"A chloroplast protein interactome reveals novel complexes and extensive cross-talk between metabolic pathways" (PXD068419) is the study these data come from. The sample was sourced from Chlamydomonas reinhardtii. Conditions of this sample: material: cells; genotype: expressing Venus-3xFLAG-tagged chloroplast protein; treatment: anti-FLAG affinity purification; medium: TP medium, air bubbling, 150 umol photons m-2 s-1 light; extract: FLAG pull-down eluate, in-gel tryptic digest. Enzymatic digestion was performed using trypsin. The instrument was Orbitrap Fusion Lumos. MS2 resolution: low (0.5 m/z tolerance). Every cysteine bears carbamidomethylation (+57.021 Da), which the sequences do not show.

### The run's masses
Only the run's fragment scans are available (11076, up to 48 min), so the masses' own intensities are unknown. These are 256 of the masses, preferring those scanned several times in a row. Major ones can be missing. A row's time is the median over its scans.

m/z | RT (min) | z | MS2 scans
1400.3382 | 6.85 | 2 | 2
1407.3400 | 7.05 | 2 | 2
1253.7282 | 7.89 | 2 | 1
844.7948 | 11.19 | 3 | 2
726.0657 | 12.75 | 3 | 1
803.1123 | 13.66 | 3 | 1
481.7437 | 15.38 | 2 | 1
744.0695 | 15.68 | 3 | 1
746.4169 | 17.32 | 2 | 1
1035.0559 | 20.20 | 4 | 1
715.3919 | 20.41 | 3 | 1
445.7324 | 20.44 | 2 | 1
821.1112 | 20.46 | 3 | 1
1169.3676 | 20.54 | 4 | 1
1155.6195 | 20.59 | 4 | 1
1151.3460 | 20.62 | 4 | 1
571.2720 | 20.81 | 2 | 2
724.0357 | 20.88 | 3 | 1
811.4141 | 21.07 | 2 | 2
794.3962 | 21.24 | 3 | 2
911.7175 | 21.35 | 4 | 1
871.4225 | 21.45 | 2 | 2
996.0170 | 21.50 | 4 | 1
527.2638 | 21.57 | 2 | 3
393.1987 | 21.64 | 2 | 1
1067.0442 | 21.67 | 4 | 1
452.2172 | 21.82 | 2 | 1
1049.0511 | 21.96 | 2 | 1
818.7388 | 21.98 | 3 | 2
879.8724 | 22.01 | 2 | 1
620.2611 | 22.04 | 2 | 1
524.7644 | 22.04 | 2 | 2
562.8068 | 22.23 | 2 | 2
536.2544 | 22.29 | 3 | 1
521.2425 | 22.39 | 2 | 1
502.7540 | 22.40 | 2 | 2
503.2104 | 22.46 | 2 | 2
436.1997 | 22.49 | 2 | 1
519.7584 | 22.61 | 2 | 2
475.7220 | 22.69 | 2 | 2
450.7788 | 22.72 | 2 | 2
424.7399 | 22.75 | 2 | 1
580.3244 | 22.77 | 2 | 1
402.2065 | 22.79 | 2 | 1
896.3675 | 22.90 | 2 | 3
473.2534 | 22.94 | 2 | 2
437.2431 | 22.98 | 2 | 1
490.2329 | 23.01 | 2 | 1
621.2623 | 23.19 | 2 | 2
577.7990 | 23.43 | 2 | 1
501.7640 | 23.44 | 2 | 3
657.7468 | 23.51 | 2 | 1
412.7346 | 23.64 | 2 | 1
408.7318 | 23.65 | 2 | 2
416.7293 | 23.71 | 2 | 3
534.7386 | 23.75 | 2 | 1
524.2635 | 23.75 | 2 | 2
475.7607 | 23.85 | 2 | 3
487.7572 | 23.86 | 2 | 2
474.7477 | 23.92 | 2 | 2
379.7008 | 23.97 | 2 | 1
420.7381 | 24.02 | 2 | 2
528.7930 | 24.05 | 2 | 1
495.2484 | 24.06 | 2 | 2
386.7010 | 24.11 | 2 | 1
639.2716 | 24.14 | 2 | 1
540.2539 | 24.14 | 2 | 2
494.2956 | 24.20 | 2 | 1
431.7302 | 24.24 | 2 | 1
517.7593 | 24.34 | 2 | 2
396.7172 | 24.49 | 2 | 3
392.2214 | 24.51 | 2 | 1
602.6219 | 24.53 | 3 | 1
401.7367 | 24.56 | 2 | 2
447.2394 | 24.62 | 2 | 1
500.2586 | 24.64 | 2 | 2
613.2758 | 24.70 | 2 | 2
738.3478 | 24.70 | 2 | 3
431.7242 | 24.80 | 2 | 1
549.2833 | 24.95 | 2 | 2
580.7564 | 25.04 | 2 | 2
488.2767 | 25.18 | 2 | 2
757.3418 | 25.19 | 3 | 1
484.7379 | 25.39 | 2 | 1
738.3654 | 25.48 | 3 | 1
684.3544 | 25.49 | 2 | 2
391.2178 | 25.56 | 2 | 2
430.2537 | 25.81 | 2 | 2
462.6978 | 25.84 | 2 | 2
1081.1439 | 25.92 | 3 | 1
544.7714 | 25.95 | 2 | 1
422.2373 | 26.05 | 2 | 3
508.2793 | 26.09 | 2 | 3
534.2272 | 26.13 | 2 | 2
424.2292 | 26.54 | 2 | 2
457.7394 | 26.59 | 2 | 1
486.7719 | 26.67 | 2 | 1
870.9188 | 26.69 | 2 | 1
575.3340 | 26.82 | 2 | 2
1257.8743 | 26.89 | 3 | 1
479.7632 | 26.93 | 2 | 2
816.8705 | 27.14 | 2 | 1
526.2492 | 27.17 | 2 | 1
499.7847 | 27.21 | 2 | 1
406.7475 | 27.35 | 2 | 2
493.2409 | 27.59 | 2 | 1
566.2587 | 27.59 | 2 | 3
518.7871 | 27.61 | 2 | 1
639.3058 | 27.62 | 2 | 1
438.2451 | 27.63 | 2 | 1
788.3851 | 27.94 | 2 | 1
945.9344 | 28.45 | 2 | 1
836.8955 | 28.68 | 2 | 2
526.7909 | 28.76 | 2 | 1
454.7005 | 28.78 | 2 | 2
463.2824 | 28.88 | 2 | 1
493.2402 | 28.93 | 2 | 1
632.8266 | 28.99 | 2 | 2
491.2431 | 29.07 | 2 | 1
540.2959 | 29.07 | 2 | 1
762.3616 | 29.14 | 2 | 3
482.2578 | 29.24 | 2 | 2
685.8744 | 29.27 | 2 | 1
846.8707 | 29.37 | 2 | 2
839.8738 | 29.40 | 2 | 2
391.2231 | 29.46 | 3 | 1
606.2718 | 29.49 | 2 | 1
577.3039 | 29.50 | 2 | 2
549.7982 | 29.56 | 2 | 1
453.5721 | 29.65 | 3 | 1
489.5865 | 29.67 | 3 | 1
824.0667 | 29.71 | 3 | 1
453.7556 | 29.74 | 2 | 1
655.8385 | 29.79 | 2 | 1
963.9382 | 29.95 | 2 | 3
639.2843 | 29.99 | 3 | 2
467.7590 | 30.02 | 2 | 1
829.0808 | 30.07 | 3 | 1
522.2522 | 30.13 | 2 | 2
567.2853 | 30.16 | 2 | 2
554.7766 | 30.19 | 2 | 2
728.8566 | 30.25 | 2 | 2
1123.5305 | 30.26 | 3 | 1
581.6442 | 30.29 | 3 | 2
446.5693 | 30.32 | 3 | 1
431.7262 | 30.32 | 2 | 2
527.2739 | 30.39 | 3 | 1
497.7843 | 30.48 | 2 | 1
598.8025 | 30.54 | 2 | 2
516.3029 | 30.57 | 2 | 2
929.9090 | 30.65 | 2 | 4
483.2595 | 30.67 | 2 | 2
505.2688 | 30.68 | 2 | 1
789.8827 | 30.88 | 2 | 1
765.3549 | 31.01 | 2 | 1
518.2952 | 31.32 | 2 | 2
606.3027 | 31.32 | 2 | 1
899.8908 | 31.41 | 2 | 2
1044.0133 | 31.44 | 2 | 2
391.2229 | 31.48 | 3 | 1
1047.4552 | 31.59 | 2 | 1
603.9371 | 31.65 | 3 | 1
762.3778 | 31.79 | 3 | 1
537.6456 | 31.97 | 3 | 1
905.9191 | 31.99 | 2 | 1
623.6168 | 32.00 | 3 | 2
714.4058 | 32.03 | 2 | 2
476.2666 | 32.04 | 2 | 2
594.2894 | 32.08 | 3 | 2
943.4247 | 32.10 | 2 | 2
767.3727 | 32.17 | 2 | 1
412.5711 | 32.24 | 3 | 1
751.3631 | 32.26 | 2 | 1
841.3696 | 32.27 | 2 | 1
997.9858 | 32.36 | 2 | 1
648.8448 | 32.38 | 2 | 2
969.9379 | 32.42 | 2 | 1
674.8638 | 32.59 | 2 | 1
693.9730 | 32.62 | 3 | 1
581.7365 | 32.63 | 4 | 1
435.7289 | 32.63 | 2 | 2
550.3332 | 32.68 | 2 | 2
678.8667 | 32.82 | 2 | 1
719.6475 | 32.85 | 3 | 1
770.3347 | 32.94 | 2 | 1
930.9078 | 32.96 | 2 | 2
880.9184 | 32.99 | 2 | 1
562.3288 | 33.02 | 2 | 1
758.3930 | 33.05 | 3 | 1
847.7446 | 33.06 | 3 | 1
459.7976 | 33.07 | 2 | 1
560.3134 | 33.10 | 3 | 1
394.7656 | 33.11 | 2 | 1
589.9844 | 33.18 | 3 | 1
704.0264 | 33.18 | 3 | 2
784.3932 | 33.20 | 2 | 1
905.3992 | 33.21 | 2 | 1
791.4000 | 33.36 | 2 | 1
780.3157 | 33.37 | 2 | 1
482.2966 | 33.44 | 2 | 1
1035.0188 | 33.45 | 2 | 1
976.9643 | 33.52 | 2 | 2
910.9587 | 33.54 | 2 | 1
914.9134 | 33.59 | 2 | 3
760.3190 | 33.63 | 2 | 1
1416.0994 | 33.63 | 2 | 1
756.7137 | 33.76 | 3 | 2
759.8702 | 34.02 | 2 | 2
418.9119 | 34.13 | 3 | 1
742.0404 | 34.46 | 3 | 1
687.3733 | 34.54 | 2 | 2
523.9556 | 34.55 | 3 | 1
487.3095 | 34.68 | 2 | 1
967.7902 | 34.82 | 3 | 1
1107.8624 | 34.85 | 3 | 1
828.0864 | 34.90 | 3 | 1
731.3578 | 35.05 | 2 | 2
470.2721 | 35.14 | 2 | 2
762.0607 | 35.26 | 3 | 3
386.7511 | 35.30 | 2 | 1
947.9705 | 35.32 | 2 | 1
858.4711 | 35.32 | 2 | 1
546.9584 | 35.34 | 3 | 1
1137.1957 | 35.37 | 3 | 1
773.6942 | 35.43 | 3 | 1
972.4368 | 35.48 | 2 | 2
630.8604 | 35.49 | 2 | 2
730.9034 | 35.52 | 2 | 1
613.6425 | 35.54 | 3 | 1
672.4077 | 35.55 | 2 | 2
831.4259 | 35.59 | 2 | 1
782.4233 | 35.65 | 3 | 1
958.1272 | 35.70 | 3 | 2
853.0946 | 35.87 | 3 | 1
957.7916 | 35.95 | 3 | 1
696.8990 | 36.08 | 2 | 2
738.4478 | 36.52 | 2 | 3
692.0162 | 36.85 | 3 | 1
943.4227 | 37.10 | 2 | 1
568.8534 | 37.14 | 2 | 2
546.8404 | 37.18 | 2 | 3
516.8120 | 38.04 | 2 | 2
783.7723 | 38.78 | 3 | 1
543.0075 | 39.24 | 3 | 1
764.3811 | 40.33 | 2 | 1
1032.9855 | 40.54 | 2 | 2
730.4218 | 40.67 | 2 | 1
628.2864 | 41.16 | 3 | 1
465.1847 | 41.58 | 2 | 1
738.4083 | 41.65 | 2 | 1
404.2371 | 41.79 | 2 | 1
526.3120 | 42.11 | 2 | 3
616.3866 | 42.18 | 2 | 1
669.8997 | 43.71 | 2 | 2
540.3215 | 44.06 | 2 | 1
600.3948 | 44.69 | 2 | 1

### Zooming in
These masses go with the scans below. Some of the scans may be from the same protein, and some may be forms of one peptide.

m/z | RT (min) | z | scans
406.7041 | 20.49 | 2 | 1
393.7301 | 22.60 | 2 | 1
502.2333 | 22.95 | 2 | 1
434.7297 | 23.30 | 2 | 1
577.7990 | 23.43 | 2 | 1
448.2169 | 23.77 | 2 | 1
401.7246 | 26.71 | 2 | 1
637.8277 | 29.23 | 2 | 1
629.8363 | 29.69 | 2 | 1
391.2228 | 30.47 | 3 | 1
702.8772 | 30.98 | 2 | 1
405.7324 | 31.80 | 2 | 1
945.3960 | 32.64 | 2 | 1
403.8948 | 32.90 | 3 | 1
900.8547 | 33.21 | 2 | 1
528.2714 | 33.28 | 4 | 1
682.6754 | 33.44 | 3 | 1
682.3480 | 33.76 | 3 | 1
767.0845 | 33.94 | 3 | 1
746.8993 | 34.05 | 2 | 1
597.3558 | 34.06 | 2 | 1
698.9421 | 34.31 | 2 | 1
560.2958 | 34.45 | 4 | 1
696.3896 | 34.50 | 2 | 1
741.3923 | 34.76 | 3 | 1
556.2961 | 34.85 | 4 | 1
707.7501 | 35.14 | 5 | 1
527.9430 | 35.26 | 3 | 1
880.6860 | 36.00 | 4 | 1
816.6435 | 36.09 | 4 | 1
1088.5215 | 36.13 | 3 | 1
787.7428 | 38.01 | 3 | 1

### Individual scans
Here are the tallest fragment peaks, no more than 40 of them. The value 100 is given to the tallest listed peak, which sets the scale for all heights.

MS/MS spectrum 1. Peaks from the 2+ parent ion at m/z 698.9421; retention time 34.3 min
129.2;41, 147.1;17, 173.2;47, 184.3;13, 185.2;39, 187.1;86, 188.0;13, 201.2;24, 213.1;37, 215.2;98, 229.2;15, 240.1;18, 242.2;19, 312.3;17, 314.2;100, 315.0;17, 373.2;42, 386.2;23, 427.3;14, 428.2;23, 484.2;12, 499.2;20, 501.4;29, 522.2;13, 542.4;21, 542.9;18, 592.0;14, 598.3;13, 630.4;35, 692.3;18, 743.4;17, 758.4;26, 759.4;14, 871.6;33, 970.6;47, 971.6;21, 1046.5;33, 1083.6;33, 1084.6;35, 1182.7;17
Interpretation: TLVIVLKEKPEK
Match confidence: 99%
Protein: Small ribosomal subunit protein bS18c (rps18, O20032)
Assigned peaks:
mz,ion
147.1,y1
187.1,a2
215.2,b2
314.2,b3
373.2,y3
427.3,b4
484.2,y4-NH3
501.4,y4
542.4,y9++
592.0,y10++
630.4,y5
758.4,y6
759.4,y6 isotope
871.6,y7
970.6,y8
971.6,y8 isotope
1083.6,y9
1182.7,y10

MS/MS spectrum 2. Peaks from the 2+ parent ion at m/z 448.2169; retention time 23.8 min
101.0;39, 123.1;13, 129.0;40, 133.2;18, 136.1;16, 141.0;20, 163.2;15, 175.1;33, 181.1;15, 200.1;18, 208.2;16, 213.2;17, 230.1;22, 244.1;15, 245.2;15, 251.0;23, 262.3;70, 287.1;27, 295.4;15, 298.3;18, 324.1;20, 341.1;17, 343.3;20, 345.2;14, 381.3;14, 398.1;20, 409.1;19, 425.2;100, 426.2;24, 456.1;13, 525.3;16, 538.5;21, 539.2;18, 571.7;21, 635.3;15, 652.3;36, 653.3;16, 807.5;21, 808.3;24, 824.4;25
Interpretation: AGDNLYSR
Match confidence: 98%
Protein: rRNA adenine N(6)-methyltransferase (CHLRE_01g042900v5, A0A2K3E7J2)
Assigned peaks:
mz,ion
101.0,a2
129.0,b2
136.1,imm. Y
175.1,y1
244.1,b3
262.3,y2
341.1,b4-NH3
425.2,y3
426.2,y3 isotope
635.3,y5-NH3
652.3,y5
653.3,y5 isotope
824.4,y7

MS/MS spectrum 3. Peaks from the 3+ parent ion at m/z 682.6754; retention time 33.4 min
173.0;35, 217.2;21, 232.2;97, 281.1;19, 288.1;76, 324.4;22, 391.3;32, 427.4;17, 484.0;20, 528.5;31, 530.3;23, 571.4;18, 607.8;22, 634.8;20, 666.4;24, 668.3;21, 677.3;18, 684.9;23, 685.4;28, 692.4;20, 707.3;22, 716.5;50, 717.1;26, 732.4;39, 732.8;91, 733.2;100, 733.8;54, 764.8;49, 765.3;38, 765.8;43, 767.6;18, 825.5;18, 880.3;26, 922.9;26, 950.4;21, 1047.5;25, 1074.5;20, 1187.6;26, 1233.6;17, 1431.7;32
Interpretation: SSMIVPPM[Oxidation]IGHTIGVYN[Deamidated]GR
Match confidence: 95%
Protein: Small ribosomal subunit protein uS19c (rps19, P59776)
Assigned peaks:
mz,ion
232.2,y2
288.1,b3-H2O
634.8,b12++
666.4,y6
668.3,y12++
707.3,y13-H2O++
716.5,y13++
764.8,y14++
880.3,y8
1074.5,y10
1187.6,y11
1431.7,y13

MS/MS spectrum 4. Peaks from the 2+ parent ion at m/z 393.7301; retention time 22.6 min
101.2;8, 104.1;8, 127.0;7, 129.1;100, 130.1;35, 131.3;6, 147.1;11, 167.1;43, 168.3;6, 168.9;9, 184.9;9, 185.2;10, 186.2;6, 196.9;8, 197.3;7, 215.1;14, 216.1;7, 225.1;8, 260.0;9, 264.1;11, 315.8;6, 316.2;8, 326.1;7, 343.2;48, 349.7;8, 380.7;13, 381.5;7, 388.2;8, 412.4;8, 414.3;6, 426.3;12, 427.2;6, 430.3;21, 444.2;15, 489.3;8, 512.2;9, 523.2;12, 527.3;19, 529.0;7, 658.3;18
Interpretation: KMPSPVK
Match confidence: 98%
Protein: Uncharacterized protein (CHLRE_12g494750v5, A8JDN4)
Assigned peaks:
mz,ion
104.1,imm. M
129.1,y1-H2O
147.1,y1
260.0,b2
264.1,y5++
343.2,y3
430.3,y4
444.2,b4
523.2,b5-H2O
527.3,y5
658.3,y6

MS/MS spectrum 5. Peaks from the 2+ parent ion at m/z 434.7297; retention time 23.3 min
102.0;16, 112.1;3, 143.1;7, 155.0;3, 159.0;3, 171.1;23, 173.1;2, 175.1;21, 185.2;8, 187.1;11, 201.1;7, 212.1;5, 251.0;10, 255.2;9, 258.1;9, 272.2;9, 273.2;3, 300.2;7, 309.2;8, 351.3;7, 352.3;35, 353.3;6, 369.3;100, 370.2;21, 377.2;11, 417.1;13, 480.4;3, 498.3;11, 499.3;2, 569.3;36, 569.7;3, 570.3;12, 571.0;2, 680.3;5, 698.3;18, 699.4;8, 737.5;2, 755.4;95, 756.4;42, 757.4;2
Interpretation: IGEAEPPR
Match confidence: 99%
Protein: Pherophorin domain-containing protein (CHLRE_06g258800v5, A0A2K3DMI5)
Assigned peaks:
mz,ion
143.1,a2
171.1,b2
175.1,y1
255.2,y2-NH3
272.2,y2 or a3
300.2,b3
351.3,y3-H2O
369.3,y3
370.2,y3 isotope
480.4,y4-H2O
498.3,y4
499.3,y4 isotope
569.3,y5
680.3,y6-H2O
698.3,y6
699.4,y6 isotope
755.4,y7
756.4,y7 isotope

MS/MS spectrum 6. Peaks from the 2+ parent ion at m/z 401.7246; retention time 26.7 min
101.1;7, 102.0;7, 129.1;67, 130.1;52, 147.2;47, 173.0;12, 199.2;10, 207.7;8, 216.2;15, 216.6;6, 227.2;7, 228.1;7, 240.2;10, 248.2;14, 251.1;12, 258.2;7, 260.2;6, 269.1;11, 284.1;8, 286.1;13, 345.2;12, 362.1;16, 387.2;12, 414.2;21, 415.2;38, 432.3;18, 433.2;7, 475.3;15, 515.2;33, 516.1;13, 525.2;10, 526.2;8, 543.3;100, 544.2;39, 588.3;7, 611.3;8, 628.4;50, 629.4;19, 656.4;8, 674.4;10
Interpretation: QSQAGALK
Match confidence: 35%
Also possible: ERAGELK, probability 20%; something unlisted, probability 45%
Protein: ERD4-related membrane protein (CHLRE_08g360600v5, A0A2K3DGI6), if the peptide is right
Assigned peaks (top candidate):
mz,ion
101.1,a1
129.1,y1-H2O
147.2,y1
199.2,b2-NH3
216.2,b2
260.2,y2
415.2,b4
543.3,b6
544.2,b6 isotope
656.4,b7
674.4,y7

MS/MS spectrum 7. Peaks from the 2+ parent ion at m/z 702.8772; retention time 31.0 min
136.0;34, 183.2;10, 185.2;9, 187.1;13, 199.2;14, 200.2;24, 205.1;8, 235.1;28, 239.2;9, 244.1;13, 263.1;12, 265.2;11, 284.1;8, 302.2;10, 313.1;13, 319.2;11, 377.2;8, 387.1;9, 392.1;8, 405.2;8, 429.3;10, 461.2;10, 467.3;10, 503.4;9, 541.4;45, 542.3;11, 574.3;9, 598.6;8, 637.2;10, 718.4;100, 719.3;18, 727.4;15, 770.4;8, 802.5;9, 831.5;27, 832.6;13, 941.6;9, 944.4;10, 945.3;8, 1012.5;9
Interpretation: VYEATLADPLSPK as its M+1 isotope
Match confidence: 99%
Protein: Pseudouridine synthase RsuA/RluA-like domain-containing protein (CHLRE_07g323550v5, A0A2K3DJ72)
Assigned peaks:
mz,ion
136.0,imm. Y
235.1,a2
244.1,y2
263.1,b2
313.1,y3-H2O
392.1,b3
541.4,y5
542.3,y5 isotope
727.4,y7
941.6,y9
1012.5,y10

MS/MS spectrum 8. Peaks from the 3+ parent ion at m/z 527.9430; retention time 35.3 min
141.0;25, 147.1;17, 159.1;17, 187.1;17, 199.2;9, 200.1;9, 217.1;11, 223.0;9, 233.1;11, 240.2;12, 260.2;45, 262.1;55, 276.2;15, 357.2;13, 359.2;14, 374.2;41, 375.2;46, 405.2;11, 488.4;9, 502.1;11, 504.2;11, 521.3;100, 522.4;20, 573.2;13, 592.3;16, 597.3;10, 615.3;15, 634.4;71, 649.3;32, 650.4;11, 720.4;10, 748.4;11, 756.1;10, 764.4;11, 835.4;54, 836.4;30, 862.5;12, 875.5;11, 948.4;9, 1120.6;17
Interpretation: ADFKEEDLLFNLK
Match confidence: 99%
Protein: Ribosomal protein (CHLRE_02g088900v5, A8I8Z4)
Assigned peaks:
mz,ion
147.1,y1
159.1,a2
187.1,b2
260.2,y2
357.2,y3-NH3
374.2,y3
504.2,y4-NH3 or y12+++
521.3,y4
522.4,y4 isotope
573.2,b5-H2O
634.4,y5
720.4,b6
756.1,y12++
835.4,b7
836.4,b7 isotope
862.5,y7
948.4,b8
1120.6,y9

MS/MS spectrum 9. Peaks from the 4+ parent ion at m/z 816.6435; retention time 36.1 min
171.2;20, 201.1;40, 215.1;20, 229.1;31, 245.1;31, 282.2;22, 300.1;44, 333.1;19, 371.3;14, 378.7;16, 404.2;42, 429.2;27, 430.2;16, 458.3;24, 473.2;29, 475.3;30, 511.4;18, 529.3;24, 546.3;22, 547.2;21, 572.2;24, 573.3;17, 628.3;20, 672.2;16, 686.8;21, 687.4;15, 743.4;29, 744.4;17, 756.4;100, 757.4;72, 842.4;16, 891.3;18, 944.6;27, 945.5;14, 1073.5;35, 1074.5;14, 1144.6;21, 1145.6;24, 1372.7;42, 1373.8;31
Interpretation: AVAESAVDVESYVDELDVPMAESTPLAAAGEK
Match confidence: 98%
Protein: Small ribosomal subunit protein uS10 domain-containing protein (CHLRE_03g195650v5, A8IWQ1)
Assigned peaks:
mz,ion
171.2,b2
333.1,y3
371.3,b4
378.7,y8++
404.2,y4
429.2,y9++
458.3,b5
475.3,y5
511.4,b6-H2O
529.3,b6
546.3,y6
628.3,b7
743.4,b8
744.4,b8 isotope
756.4,y8
842.4,b9
944.6,y10
945.5,y10 isotope
1073.5,y11
1074.5,y11 isotope
1144.6,y12
1372.7,y14
1373.8,y14 isotope

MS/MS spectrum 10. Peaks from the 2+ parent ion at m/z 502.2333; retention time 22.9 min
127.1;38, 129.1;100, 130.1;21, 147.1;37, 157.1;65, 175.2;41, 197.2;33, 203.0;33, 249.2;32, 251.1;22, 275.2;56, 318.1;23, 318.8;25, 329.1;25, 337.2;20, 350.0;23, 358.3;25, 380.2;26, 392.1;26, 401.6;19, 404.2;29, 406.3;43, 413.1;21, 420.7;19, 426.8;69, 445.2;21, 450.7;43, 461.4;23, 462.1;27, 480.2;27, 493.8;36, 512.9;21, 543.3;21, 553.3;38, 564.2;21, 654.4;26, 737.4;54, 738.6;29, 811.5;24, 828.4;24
Interpretation: SDM[Oxidation]TFMKK
Match confidence: 99%
Protein: FAS1 domain-containing protein (CHLRE_09g394200v5, A0A2K3DDA0)
Assigned peaks:
mz,ion
129.1,y1-H2O
147.1,y1
175.2,a2
203.0,b2
275.2,y2
318.8,y5-H2O++
350.0,b3
406.3,y3
553.3,y4
654.4,y5

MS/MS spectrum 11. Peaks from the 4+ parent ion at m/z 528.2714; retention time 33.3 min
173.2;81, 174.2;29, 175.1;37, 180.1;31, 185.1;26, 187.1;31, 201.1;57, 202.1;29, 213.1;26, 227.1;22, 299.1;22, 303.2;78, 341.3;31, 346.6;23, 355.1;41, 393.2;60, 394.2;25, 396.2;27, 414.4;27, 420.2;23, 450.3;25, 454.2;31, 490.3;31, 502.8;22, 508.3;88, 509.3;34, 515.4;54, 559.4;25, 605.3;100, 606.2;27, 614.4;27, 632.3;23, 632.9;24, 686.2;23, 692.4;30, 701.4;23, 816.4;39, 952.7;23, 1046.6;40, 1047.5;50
Interpretation: TVLM[Oxidation]AAGLYKPAADSPDFAR
Match confidence: 90%
Protein: Uncharacterized protein (CHLRE_12g494750v5, A8JDN4)
Assigned peaks:
mz,ion
173.2,a2
175.1,y1
201.1,b2
303.2,y5++
346.6,y6++
393.2,y3
508.3,y4
509.3,y4 isotope
605.3,y5
606.2,y5 isotope
692.4,y6
1046.6,y10 or b10-H2O

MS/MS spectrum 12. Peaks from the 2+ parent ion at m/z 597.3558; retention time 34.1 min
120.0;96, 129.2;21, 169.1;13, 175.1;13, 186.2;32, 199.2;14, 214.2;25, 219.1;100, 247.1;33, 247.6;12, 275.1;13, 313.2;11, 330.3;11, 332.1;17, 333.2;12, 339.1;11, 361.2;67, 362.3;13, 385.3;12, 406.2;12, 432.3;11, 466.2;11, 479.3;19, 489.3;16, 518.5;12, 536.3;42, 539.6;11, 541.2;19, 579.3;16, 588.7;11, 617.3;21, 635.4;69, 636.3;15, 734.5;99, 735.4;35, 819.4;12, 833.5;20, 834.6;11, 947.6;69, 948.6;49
Interpretation: FVNVVVGFGKK
Match confidence: 99%
Protein: 40S ribosomal protein S30 (CHLRE_16g666301v5, A8JF66)
Assigned peaks:
mz,ion
219.1,a2
247.1,b2
275.1,y2
332.1,y3
361.2,b3
362.3,b3 isotope
432.3,a4
479.3,y4
536.3,y5
541.2,b5-H2O
588.7,parent-H2O++
635.4,y6
636.3,y6 isotope
734.5,y7
735.4,y7 isotope
833.5,y8
834.6,y8 isotope
947.6,y9
948.6,y9 isotope

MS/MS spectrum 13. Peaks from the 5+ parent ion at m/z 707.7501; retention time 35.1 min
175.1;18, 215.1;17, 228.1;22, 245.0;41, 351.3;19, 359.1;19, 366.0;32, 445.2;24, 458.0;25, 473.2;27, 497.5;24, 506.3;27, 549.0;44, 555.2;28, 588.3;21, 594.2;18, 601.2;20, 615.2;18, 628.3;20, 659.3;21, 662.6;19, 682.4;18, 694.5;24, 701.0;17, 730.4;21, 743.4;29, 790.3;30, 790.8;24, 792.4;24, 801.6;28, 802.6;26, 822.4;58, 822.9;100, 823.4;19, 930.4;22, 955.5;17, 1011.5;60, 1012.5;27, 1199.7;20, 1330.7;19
Interpretation: AVAESAVDVESYVDELDVPM[Oxidation]AESTPLAAAGEKVR
Match confidence: 90%
Protein: Small ribosomal subunit protein uS10 domain-containing protein (CHLRE_03g195650v5, A8IWQ1)
Assigned peaks:
mz,ion
175.1,y1
366.0,y7++
458.0,y9++ or b5
506.3,y10++
588.3,y5
628.3,b7
659.3,y6
730.4,y7
743.4,b8
801.6,y8
822.9,y16++
1011.5,y10
1012.5,y10 isotope
1199.7,y12

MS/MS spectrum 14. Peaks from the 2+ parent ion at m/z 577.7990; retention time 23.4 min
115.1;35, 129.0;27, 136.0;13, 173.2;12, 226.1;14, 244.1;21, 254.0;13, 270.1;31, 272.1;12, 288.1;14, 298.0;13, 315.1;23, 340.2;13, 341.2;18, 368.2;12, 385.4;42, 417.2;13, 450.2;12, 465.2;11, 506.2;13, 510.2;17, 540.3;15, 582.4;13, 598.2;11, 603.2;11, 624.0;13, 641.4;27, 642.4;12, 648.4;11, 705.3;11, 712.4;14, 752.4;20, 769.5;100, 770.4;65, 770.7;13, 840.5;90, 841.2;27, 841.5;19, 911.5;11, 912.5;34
Interpretation: GGEAAGAQQPLR
Match confidence: 99%
Protein: RRM domain-containing protein (CHLRE_06g278239v5, A8J8W6)
Assigned peaks:
mz,ion
115.1,b2
226.1,b3-H2O
244.1,b3
270.1,y2-H2O
288.1,y2
315.1,b4
368.2,b5-H2O or y3-NH3
385.4,y3 or y7++
641.4,y5
712.4,y6
752.4,y7-NH3 or b9-H2O
769.5,y7
840.5,y8
911.5,y9

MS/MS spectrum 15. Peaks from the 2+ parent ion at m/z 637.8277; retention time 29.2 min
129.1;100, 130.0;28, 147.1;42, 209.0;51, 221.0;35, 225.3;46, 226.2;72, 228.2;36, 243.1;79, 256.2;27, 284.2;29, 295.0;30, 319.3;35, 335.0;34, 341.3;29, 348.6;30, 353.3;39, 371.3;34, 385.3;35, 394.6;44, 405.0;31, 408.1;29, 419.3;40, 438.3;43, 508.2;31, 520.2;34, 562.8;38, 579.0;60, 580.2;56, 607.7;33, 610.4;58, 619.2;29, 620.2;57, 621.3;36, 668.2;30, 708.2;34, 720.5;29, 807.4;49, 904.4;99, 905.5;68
Interpretation: NKQPWTATSNK
Match confidence: 99%
Protein: FAS1 domain-containing protein (CHLRE_09g394200v5, A0A2K3DDA0)
Assigned peaks:
mz,ion
147.1,y1
243.1,b2
371.3,b3
520.2,y5
621.3,y6
807.4,y7
904.4,y8
905.5,y8 isotope

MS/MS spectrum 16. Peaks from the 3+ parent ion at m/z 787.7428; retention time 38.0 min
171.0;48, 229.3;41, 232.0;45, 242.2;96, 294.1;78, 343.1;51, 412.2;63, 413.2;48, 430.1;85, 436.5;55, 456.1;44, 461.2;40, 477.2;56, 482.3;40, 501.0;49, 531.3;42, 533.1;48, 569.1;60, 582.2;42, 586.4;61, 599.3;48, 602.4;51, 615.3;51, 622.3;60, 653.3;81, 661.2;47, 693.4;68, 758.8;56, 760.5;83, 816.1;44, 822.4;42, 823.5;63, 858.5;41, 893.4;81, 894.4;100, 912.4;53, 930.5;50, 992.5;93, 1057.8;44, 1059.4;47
Interpretation: QLLEDCVAQIQAVAEATGAVFK
Match confidence: 90%
Protein: Small ribosomal subunit protein uS10 domain-containing protein (CHLRE_03g195650v5, A8IWQ1)
Assigned peaks:
mz,ion
242.2,b2
294.1,y2
599.3,b5
622.3,y6
653.3,y13++
693.4,y7
822.4,y8
858.5,b7
893.4,y9
992.5,y10

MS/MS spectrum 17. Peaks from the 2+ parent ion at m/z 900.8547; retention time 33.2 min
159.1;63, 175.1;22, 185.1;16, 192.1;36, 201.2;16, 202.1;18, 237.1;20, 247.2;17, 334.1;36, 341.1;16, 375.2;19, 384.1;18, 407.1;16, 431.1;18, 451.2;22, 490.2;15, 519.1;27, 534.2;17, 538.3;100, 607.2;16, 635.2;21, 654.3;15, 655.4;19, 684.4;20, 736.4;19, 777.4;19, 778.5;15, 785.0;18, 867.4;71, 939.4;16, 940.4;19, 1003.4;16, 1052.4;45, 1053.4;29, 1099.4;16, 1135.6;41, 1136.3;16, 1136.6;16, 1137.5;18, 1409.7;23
Interpretation: YTSWM[Oxidation]NAM[Oxidation]MDSFER
Match confidence: 40%
Also possible: YTSWM[Oxidation]NAMM[Oxidation]DSFER, probability 15%; something unlisted, probability 45%
Protein: Pherophorin domain-containing protein (CHLRE_06g258800v5, A0A2K3DMI5), if the peptide is right
Assigned peaks (top candidate):
mz,ion
159.1,imm. W
175.1,y1
237.1,a2
247.2,b2-H2O
334.1,b3-H2O
451.2,y3
538.3,y4 or b4
635.2,y5-H2O
1099.4,y9-NH3

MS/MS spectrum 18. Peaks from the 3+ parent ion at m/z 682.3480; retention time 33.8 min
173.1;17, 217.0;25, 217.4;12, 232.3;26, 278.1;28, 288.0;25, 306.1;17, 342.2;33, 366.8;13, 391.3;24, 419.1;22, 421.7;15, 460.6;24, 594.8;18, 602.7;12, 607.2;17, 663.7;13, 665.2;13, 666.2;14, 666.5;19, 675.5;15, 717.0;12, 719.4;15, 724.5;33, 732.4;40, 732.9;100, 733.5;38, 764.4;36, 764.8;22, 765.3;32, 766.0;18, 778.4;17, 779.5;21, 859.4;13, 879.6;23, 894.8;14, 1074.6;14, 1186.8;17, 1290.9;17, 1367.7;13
Interpretation: SSMIVPPM[Oxidation]IGHTIGVYNGR
Match confidence: 99%
Protein: Small ribosomal subunit protein uS19c (rps19, P59776)
Assigned peaks:
mz,ion
232.3,y2
278.1,a3
288.0,b3-H2O
306.1,b3
391.3,a4
419.1,b4
665.2,y6
719.4,b14++
764.4,y14++
778.4,y7
859.4,b8
879.6,y8
1186.8,y11

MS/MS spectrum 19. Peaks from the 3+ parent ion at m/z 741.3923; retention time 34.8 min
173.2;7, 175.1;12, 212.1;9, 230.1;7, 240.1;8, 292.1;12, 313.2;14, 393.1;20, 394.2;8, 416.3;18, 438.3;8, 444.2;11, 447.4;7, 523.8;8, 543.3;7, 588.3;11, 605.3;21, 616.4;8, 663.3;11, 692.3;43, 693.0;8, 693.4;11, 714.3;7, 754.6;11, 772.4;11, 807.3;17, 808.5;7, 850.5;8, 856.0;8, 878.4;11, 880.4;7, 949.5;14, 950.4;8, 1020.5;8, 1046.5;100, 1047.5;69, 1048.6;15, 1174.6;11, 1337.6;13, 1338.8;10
Compared with scan 11, this peptide measures about 112.10 Da heavier. Recurring here: scan 11's y1, y3, y5 and y6.
Interpretation: KTVLMAAGLYKPAADSPDFAR
Match confidence: 99%
Protein: Uncharacterized protein (CHLRE_12g494750v5, A8JDN4)
Assigned peaks:
mz,ion
175.1,y1
212.1,b2-H2O
230.1,b2
393.1,y3
523.8,y10++
605.3,y5
616.4,a6
692.3,y6
754.6,y14++
772.4,b8
807.3,y7
808.5,y7 isotope
878.4,y8
949.5,y9
950.4,y9 isotope
1020.5,a10
1046.5,y10
1174.6,y11
1337.6,y12
1338.8,y12 isotope

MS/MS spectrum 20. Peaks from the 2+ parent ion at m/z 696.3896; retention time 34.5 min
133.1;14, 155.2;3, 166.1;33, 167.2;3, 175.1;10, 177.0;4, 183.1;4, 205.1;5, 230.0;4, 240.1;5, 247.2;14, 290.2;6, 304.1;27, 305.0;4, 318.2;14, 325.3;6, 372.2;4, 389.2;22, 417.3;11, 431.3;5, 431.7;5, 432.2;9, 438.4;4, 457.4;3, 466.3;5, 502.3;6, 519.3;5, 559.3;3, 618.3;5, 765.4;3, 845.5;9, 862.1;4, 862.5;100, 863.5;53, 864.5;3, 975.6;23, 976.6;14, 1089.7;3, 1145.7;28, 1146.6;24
Interpretation: VM[Oxidation]GLLPFVSKER
Match confidence: 99%
Protein: Small ribosomal subunit protein bS18c (rps18, O20032)
Assigned peaks:
mz,ion
175.1,y1
247.2,b2
304.1,b3 or y2
389.2,a4
417.3,b4
431.7,y7++
432.2,y3
519.3,y4
618.3,y5
765.4,y6
845.5,y7-NH3 or a8
862.5,y7
863.5,y7 isotope
975.6,y8
976.6,y8 isotope
1145.7,y10
1146.6,y10 isotope

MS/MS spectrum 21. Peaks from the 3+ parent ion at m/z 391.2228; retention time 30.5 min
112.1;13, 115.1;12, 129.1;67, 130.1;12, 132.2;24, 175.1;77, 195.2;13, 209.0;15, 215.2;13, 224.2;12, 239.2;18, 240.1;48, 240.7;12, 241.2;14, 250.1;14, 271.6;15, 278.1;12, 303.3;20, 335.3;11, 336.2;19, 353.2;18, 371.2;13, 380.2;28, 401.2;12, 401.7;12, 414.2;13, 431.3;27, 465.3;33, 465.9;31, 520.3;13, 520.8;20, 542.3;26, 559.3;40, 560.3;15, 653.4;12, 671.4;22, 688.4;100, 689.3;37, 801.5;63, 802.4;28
Interpretation: NQKIEQQKR
Match confidence: 99%
Protein: Small ribosomal subunit protein bS18c (rps18, O20032)
Assigned peaks:
mz,ion
175.1,y1
215.2,a2
303.3,y2
353.2,b3-H2O or y8+++
371.2,b3 or b6++
401.7,y6++
414.2,y3-NH3
431.3,y3
465.3,y7++
542.3,y4-NH3
559.3,y4
560.3,y4 isotope
671.4,y5-NH3
688.4,y5
689.3,y5 isotope
801.5,y6
802.4,y6 isotope

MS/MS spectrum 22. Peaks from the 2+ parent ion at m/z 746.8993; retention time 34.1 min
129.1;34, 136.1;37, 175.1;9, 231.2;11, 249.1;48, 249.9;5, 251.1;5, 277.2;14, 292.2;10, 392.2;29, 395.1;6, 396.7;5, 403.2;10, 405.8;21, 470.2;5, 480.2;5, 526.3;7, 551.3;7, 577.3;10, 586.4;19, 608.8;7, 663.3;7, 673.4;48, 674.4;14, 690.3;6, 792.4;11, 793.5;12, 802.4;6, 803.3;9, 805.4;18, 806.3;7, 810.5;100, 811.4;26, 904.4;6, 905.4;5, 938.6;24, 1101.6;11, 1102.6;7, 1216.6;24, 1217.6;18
Interpretation: YIDYKHSGLLQR
Match confidence: 99%
Protein: Small ribosomal subunit protein bS18c (rps18, O20032)
Assigned peaks:
mz,ion
175.1,y1
249.1,a2
277.2,b2
392.2,b3
396.7,y7-H2O++
405.8,y7++
551.3,y9++
586.4,y5
608.8,y10++
673.4,y6
674.4,y6 isotope
792.4,y7-H2O or a6
793.5,y7-NH3
802.4,b6-H2O
803.3,b6-NH3
810.5,y7
811.4,y7 isotope
938.6,y8
1101.6,y9
1102.6,y9 isotope
1216.6,y10
1217.6,y10 isotope

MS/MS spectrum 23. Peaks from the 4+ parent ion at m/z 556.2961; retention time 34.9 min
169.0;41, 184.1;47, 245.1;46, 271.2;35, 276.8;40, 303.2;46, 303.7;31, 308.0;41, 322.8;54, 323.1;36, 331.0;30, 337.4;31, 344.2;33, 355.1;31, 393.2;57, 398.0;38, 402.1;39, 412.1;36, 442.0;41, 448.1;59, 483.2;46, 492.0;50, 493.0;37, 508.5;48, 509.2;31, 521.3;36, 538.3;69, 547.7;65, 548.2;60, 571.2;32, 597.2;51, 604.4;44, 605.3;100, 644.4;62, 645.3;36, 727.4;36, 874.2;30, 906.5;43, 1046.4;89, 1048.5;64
Same neutral mass as scan 19, in a different charge state and at about the same time. Recurring here: scan 19's y3, y5 and y10.
Interpretation: KTVLMAAGLYKPAADSPDFAR
Match confidence: 90%
Protein: Uncharacterized protein (CHLRE_12g494750v5, A8JDN4)
Assigned peaks:
mz,ion
322.8,b6++
393.2,y3
605.3,y5
644.4,b6
1046.4,y10
1048.5,b10

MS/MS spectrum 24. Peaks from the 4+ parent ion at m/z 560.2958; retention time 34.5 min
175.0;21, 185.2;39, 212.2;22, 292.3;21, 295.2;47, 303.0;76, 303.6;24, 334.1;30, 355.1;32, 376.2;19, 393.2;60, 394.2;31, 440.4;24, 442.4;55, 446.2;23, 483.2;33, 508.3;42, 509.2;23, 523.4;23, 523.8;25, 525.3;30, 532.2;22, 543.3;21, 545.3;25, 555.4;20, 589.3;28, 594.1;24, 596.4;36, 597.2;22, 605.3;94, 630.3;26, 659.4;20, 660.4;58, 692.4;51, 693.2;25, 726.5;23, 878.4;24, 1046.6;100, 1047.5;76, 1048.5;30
Compared with scan 23, the neutral mass is about 16.00 Da heavier. The peaks in common include that scan's y3, y5 and y10. Shifted by that mass: scan 23's b6 to 660.4.
Interpretation: KTVLM[Oxidation]AAGLYKPAADSPDFAR
Match confidence: 99%
Protein: Uncharacterized protein (CHLRE_12g494750v5, A8JDN4)
Assigned peaks:
mz,ion
175.0,y1
212.2,b2-H2O
295.2,b5++
376.2,y3-NH3
393.2,y3
442.4,b4
508.3,y4
523.8,y10++ or b10-H2O++
589.3,b5
605.3,y5
660.4,b6
692.4,y6
693.2,y6 isotope
878.4,y8
1046.6,y10
1047.5,y10 isotope

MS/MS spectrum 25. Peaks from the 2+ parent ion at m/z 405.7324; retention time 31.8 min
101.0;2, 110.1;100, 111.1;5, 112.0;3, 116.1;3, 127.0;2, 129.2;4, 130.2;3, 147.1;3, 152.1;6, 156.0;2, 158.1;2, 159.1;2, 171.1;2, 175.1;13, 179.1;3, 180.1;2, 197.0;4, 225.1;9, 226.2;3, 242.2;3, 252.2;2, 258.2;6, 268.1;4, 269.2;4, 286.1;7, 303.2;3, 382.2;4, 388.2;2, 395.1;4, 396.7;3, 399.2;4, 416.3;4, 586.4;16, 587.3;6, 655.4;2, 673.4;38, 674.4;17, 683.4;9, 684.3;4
Compared with scan 22, the neutral mass is about 682.33 Da lighter. Recurring here: that scan's y1, y5 and y6.
Interpretation: HSGLLQR
Match confidence: 95%
Protein: Small ribosomal subunit protein bS18c (rps18, O20032)
Assigned peaks:
mz,ion
158.1,y1-NH3
175.1,y1
197.0,a2
225.1,b2
286.1,y2-NH3
303.2,y2
395.1,b4
416.3,y3
586.4,y5
587.3,y5 isotope
655.4,y6-H2O
673.4,y6
674.4,y6 isotope

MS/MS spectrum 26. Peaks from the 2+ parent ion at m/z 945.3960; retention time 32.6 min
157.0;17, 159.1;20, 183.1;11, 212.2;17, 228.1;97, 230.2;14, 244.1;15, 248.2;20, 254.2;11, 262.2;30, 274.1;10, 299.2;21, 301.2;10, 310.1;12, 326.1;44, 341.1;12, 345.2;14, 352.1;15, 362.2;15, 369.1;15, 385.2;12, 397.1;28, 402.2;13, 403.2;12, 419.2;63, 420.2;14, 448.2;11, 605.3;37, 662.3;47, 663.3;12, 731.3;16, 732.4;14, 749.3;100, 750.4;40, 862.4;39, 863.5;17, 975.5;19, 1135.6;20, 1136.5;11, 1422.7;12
Interpretation: none found

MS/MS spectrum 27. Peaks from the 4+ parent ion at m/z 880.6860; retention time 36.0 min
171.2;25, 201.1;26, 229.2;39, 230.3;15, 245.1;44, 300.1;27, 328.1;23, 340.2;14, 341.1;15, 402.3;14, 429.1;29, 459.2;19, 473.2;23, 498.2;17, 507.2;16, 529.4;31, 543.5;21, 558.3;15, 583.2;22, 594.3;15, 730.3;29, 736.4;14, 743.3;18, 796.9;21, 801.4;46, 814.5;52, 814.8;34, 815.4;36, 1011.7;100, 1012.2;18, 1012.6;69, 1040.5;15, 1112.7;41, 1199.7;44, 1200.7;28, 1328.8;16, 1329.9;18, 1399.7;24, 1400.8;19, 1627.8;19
Interpretation: AVAESAVDVESYVDELDVPMAESTPLAAAGEKVR as its M+1 isotope
Match confidence: 90%
Protein: Small ribosomal subunit protein uS10 domain-containing protein (CHLRE_03g195650v5, A8IWQ1)
Assigned peaks:
mz,ion
171.2,b2
402.3,y3
529.4,b6
730.3,y7
743.3,b8
801.4,y8
814.8,y16++
1011.7,y10
1040.5,b11-H2O
1112.7,y11
1199.7,y12
1200.7,y12 isotope
1328.8,y13
1399.7,y14
1400.8,y14 isotope
1627.8,y16

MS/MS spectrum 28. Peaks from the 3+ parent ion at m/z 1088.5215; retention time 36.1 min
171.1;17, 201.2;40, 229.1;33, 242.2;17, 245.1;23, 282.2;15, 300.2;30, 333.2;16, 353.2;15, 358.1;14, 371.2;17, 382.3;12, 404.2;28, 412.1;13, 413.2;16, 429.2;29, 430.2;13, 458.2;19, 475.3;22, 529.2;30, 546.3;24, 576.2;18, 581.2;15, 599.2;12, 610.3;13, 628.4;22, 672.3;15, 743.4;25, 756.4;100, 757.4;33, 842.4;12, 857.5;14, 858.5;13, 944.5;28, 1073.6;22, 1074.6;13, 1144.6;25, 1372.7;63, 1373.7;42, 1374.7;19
Same neutral mass as scan 9, at another charge and at about the same time. Shared peaks include scan 9's y5, y6, y8, y9++, y10, y11, y12 and y14.
Interpretation: AVAESAVDVESYVDELDVPMAESTPLAAAGEK
Match confidence: 99%
Protein: Small ribosomal subunit protein uS10 domain-containing protein (CHLRE_03g195650v5, A8IWQ1)
Assigned peaks:
mz,ion
171.1,b2
242.2,b3
333.2,y3
353.2,b4-H2O
371.2,b4
404.2,y4
429.2,y9++
458.2,b5
475.3,y5
529.2,b6
546.3,y6
610.3,b7-H2O
628.4,b7
743.4,b8
756.4,y8
757.4,y8 isotope
842.4,b9
857.5,y9
944.5,y10
1073.6,y11
1074.6,y11 isotope
1144.6,y12
1372.7,y14
1373.7,y14 isotope

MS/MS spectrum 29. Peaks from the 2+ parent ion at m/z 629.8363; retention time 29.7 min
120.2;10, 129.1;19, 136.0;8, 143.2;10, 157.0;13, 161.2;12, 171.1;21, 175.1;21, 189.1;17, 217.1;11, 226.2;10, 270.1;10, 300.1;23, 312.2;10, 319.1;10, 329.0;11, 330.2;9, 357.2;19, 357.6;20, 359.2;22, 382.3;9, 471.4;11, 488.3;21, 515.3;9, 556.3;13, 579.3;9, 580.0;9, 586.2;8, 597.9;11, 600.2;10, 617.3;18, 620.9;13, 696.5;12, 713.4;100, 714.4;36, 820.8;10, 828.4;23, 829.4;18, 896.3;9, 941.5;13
Interpretation: TSELDPKEAIR
Match confidence: 99%
Protein: Ribosomal protein (CHLRE_02g088900v5, A8I8Z4)
Assigned peaks:
mz,ion
157.0,y1-H2O
161.2,a2
171.1,b2-H2O
175.1,y1
189.1,b2
300.1,b3-H2O
357.2,y6++
359.2,y3
471.4,y8++
488.3,y4
579.3,y10++
620.9,parent-H2O++
713.4,y6
714.4,y6 isotope
828.4,y7
941.5,y8

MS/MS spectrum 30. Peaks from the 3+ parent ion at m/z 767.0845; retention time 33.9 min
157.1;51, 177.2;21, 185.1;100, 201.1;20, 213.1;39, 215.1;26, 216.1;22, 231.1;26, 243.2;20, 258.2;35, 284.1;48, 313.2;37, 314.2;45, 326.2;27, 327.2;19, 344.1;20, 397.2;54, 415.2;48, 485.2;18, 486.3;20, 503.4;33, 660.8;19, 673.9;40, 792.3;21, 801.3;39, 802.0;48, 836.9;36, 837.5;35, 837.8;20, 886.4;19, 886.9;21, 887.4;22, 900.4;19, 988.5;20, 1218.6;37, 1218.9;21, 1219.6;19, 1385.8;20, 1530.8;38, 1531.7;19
Interpretation: LAETLVAAPSKTEEEVKNLEK
Match confidence: 99%
Protein: Uncharacterized protein (CHLRE_12g494750v5, A8JDN4)
Assigned peaks:
mz,ion
157.1,a2
185.1,b2
258.2,y2-H2O
314.2,b3
397.2,b4-H2O
415.2,b4
485.2,y4-H2O
486.3,y4-NH3
503.4,y4
673.9,y11++
792.3,y14-H2O++
801.3,y14++
836.9,y15++
886.9,y16++
988.5,y8
1218.6,y10
1530.8,y13
1531.7,y13 isotope

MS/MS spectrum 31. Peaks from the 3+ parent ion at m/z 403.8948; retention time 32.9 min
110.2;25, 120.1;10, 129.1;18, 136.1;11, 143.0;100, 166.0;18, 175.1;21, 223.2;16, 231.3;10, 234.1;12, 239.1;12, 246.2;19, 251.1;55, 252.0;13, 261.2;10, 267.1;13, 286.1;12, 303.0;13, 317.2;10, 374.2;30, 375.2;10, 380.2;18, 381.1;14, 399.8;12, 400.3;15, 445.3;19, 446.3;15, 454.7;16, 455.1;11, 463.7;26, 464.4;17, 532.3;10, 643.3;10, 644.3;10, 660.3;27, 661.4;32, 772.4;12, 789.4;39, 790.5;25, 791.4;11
Interpretation: GILHENTAARK
Match confidence: 99%
Protein: Uncharacterized protein (CHLRE_12g494750v5, A8JDN4)
Assigned peaks:
mz,ion
143.0,a2
223.2,y4++
286.1,y2-NH3
303.0,y2
374.2,y3
375.2,y3 isotope
445.3,y4
454.7,b9++ or y8-H2O++
463.7,y8++
532.3,b10++
643.3,y6-NH3
660.3,y6
789.4,y7
790.5,y7 isotope

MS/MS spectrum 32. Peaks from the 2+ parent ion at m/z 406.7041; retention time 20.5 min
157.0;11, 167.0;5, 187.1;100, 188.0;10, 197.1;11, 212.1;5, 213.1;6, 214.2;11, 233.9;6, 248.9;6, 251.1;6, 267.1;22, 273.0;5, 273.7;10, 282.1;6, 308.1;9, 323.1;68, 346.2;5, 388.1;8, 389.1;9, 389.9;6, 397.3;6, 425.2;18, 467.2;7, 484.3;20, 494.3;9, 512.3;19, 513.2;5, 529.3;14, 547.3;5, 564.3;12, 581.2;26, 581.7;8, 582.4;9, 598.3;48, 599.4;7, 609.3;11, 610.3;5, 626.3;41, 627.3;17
Interpretation: RGPNSNPA
Match confidence: 95%
Protein: 40S ribosomal protein S30 (CHLRE_16g666301v5, A8JF66)
Assigned peaks:
mz,ion
187.1,y2
197.1,b2-NH3
214.2,b2
388.1,y4
425.2,b4
484.3,y5-H2O or a5
494.3,b5-H2O
512.3,b5
513.2,b5 isotope
581.2,y6-H2O
609.3,b6-NH3
610.3,b6-NH3 isotope
626.3,b6
627.3,b6 isotope

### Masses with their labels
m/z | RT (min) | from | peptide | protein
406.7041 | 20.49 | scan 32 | RGPNSNPA | 40S ribosomal protein S30 (A8JF66)
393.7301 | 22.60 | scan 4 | KMPSPVK | Uncharacterized protein (A8JDN4)
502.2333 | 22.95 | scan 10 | SDM[Oxidation]TFMKK | FAS1 domain-containing protein (A0A2K3DDA0)
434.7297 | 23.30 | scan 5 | IGEAEPPR | Pherophorin domain-containing protein (A0A2K3DMI5)
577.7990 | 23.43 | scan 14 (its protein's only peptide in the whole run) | GGEAAGAQQPLR | RRM domain-containing protein (A8J8W6) (rests on one peptide)
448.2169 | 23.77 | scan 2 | AGDNLYSR | rRNA adenine N(6)-methyltransferase (A0A2K3E7J2)
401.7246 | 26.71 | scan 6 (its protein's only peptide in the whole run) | QSQAGALK (only a guess) | ERD4-related membrane protein (A0A2K3DGI6), if the peptide is right (rests on one peptide)
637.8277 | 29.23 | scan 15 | NKQPWTATSNK | FAS1 domain-containing protein (A0A2K3DDA0)
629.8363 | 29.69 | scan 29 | TSELDPKEAIR | Ribosomal protein (A8I8Z4)
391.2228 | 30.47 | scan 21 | NQKIEQQKR | rps18
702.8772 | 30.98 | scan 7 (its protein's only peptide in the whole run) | VYEATLADPLSPK as its M+1 isotope | Pseudouridine synthase RsuA/RluA-like domain-containing protein (A0A2K3DJ72) (rests on one peptide)
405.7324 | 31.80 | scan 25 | HSGLLQR | rps18
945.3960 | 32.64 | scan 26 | unknown | -
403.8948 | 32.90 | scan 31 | GILHENTAARK | Uncharacterized protein (A8JDN4)
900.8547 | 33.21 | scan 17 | YTSWM[Oxidation]NAM[Oxidation]MDSFER (only a guess) | Pherophorin domain-containing protein (A0A2K3DMI5), if the peptide is right
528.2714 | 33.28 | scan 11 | TVLM[Oxidation]AAGLYKPAADSPDFAR | Uncharacterized protein (A8JDN4)
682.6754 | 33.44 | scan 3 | SSMIVPPM[Oxidation]IGHTIGVYN[Deamidated]GR | rps19
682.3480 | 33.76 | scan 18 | SSMIVPPM[Oxidation]IGHTIGVYNGR | rps19
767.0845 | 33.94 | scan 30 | LAETLVAAPSKTEEEVKNLEK | Uncharacterized protein (A8JDN4)
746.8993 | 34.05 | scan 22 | YIDYKHSGLLQR | rps18
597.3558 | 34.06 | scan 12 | FVNVVVGFGKK | 40S ribosomal protein S30 (A8JF66)
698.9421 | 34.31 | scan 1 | TLVIVLKEKPEK | rps18
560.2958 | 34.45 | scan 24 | KTVLM[Oxidation]AAGLYKPAADSPDFAR | Uncharacterized protein (A8JDN4)
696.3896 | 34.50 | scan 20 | VM[Oxidation]GLLPFVSKER | rps18
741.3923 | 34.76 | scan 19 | KTVLMAAGLYKPAADSPDFAR | Uncharacterized protein (A8JDN4)
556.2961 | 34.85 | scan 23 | KTVLMAAGLYKPAADSPDFAR | Uncharacterized protein (A8JDN4)
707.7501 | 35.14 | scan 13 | AVAESAVDVESYVDELDVPM[Oxidation]AESTPLAAAGEKVR | Small ribosomal subunit protein uS10 domain-containing protein (A8IWQ1)
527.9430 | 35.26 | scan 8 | ADFKEEDLLFNLK | Ribosomal protein (A8I8Z4)
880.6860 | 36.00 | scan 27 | AVAESAVDVESYVDELDVPMAESTPLAAAGEKVR as its M+1 isotope | Small ribosomal subunit protein uS10 domain-containing protein (A8IWQ1)
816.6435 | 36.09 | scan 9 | AVAESAVDVESYVDELDVPMAESTPLAAAGEK | Small ribosomal subunit protein uS10 domain-containing protein (A8IWQ1)
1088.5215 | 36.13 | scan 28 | AVAESAVDVESYVDELDVPMAESTPLAAAGEK | Small ribosomal subunit protein uS10 domain-containing protein (A8IWQ1)
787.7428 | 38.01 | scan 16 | QLLEDCVAQIQAVAEATGAVFK | Small ribosomal subunit protein uS10 domain-containing protein (A8IWQ1)

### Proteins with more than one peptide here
- Scans 1, 20, 21, 22 and 25: 5 peptides of Small ribosomal subunit protein bS18c (rps18, O20032). These scans cover residues 40-48, 60-71, 78-89 and 122-133 of its 137 residues.
- Scans 4, 11, 19, 23, 24, 30 and 31: 5 peptides of Uncharacterized protein (CHLRE_12g494750v5, A8JDN4). These scans cover residues 49-55, 84-104, 120-130 and 139-159 of its 166 residues.
- Scans 8 and 29: 2 peptides of Ribosomal protein (CHLRE_02g088900v5, A8I8Z4). These scans cover residues 78-88 and 238-250 of its 297 residues.
- Scans 9, 13, 16, 27 and 28: 3 peptides of Small ribosomal subunit protein uS10 domain-containing protein (CHLRE_03g195650v5, A8IWQ1). These scans cover residues 38-71 and 82-103 of its 169 residues.
- Scans 10 and 15: 2 peptides of FAS1 domain-containing protein (CHLRE_09g394200v5, A0A2K3DDA0). These scans cover residues 36-43 and 52-62 of its 1496 residues.
- Scans 12 and 32: 2 peptides of 40S ribosomal protein S30 (CHLRE_16g666301v5, A8JF66). These scans cover residues 44-62 of its 62 residues.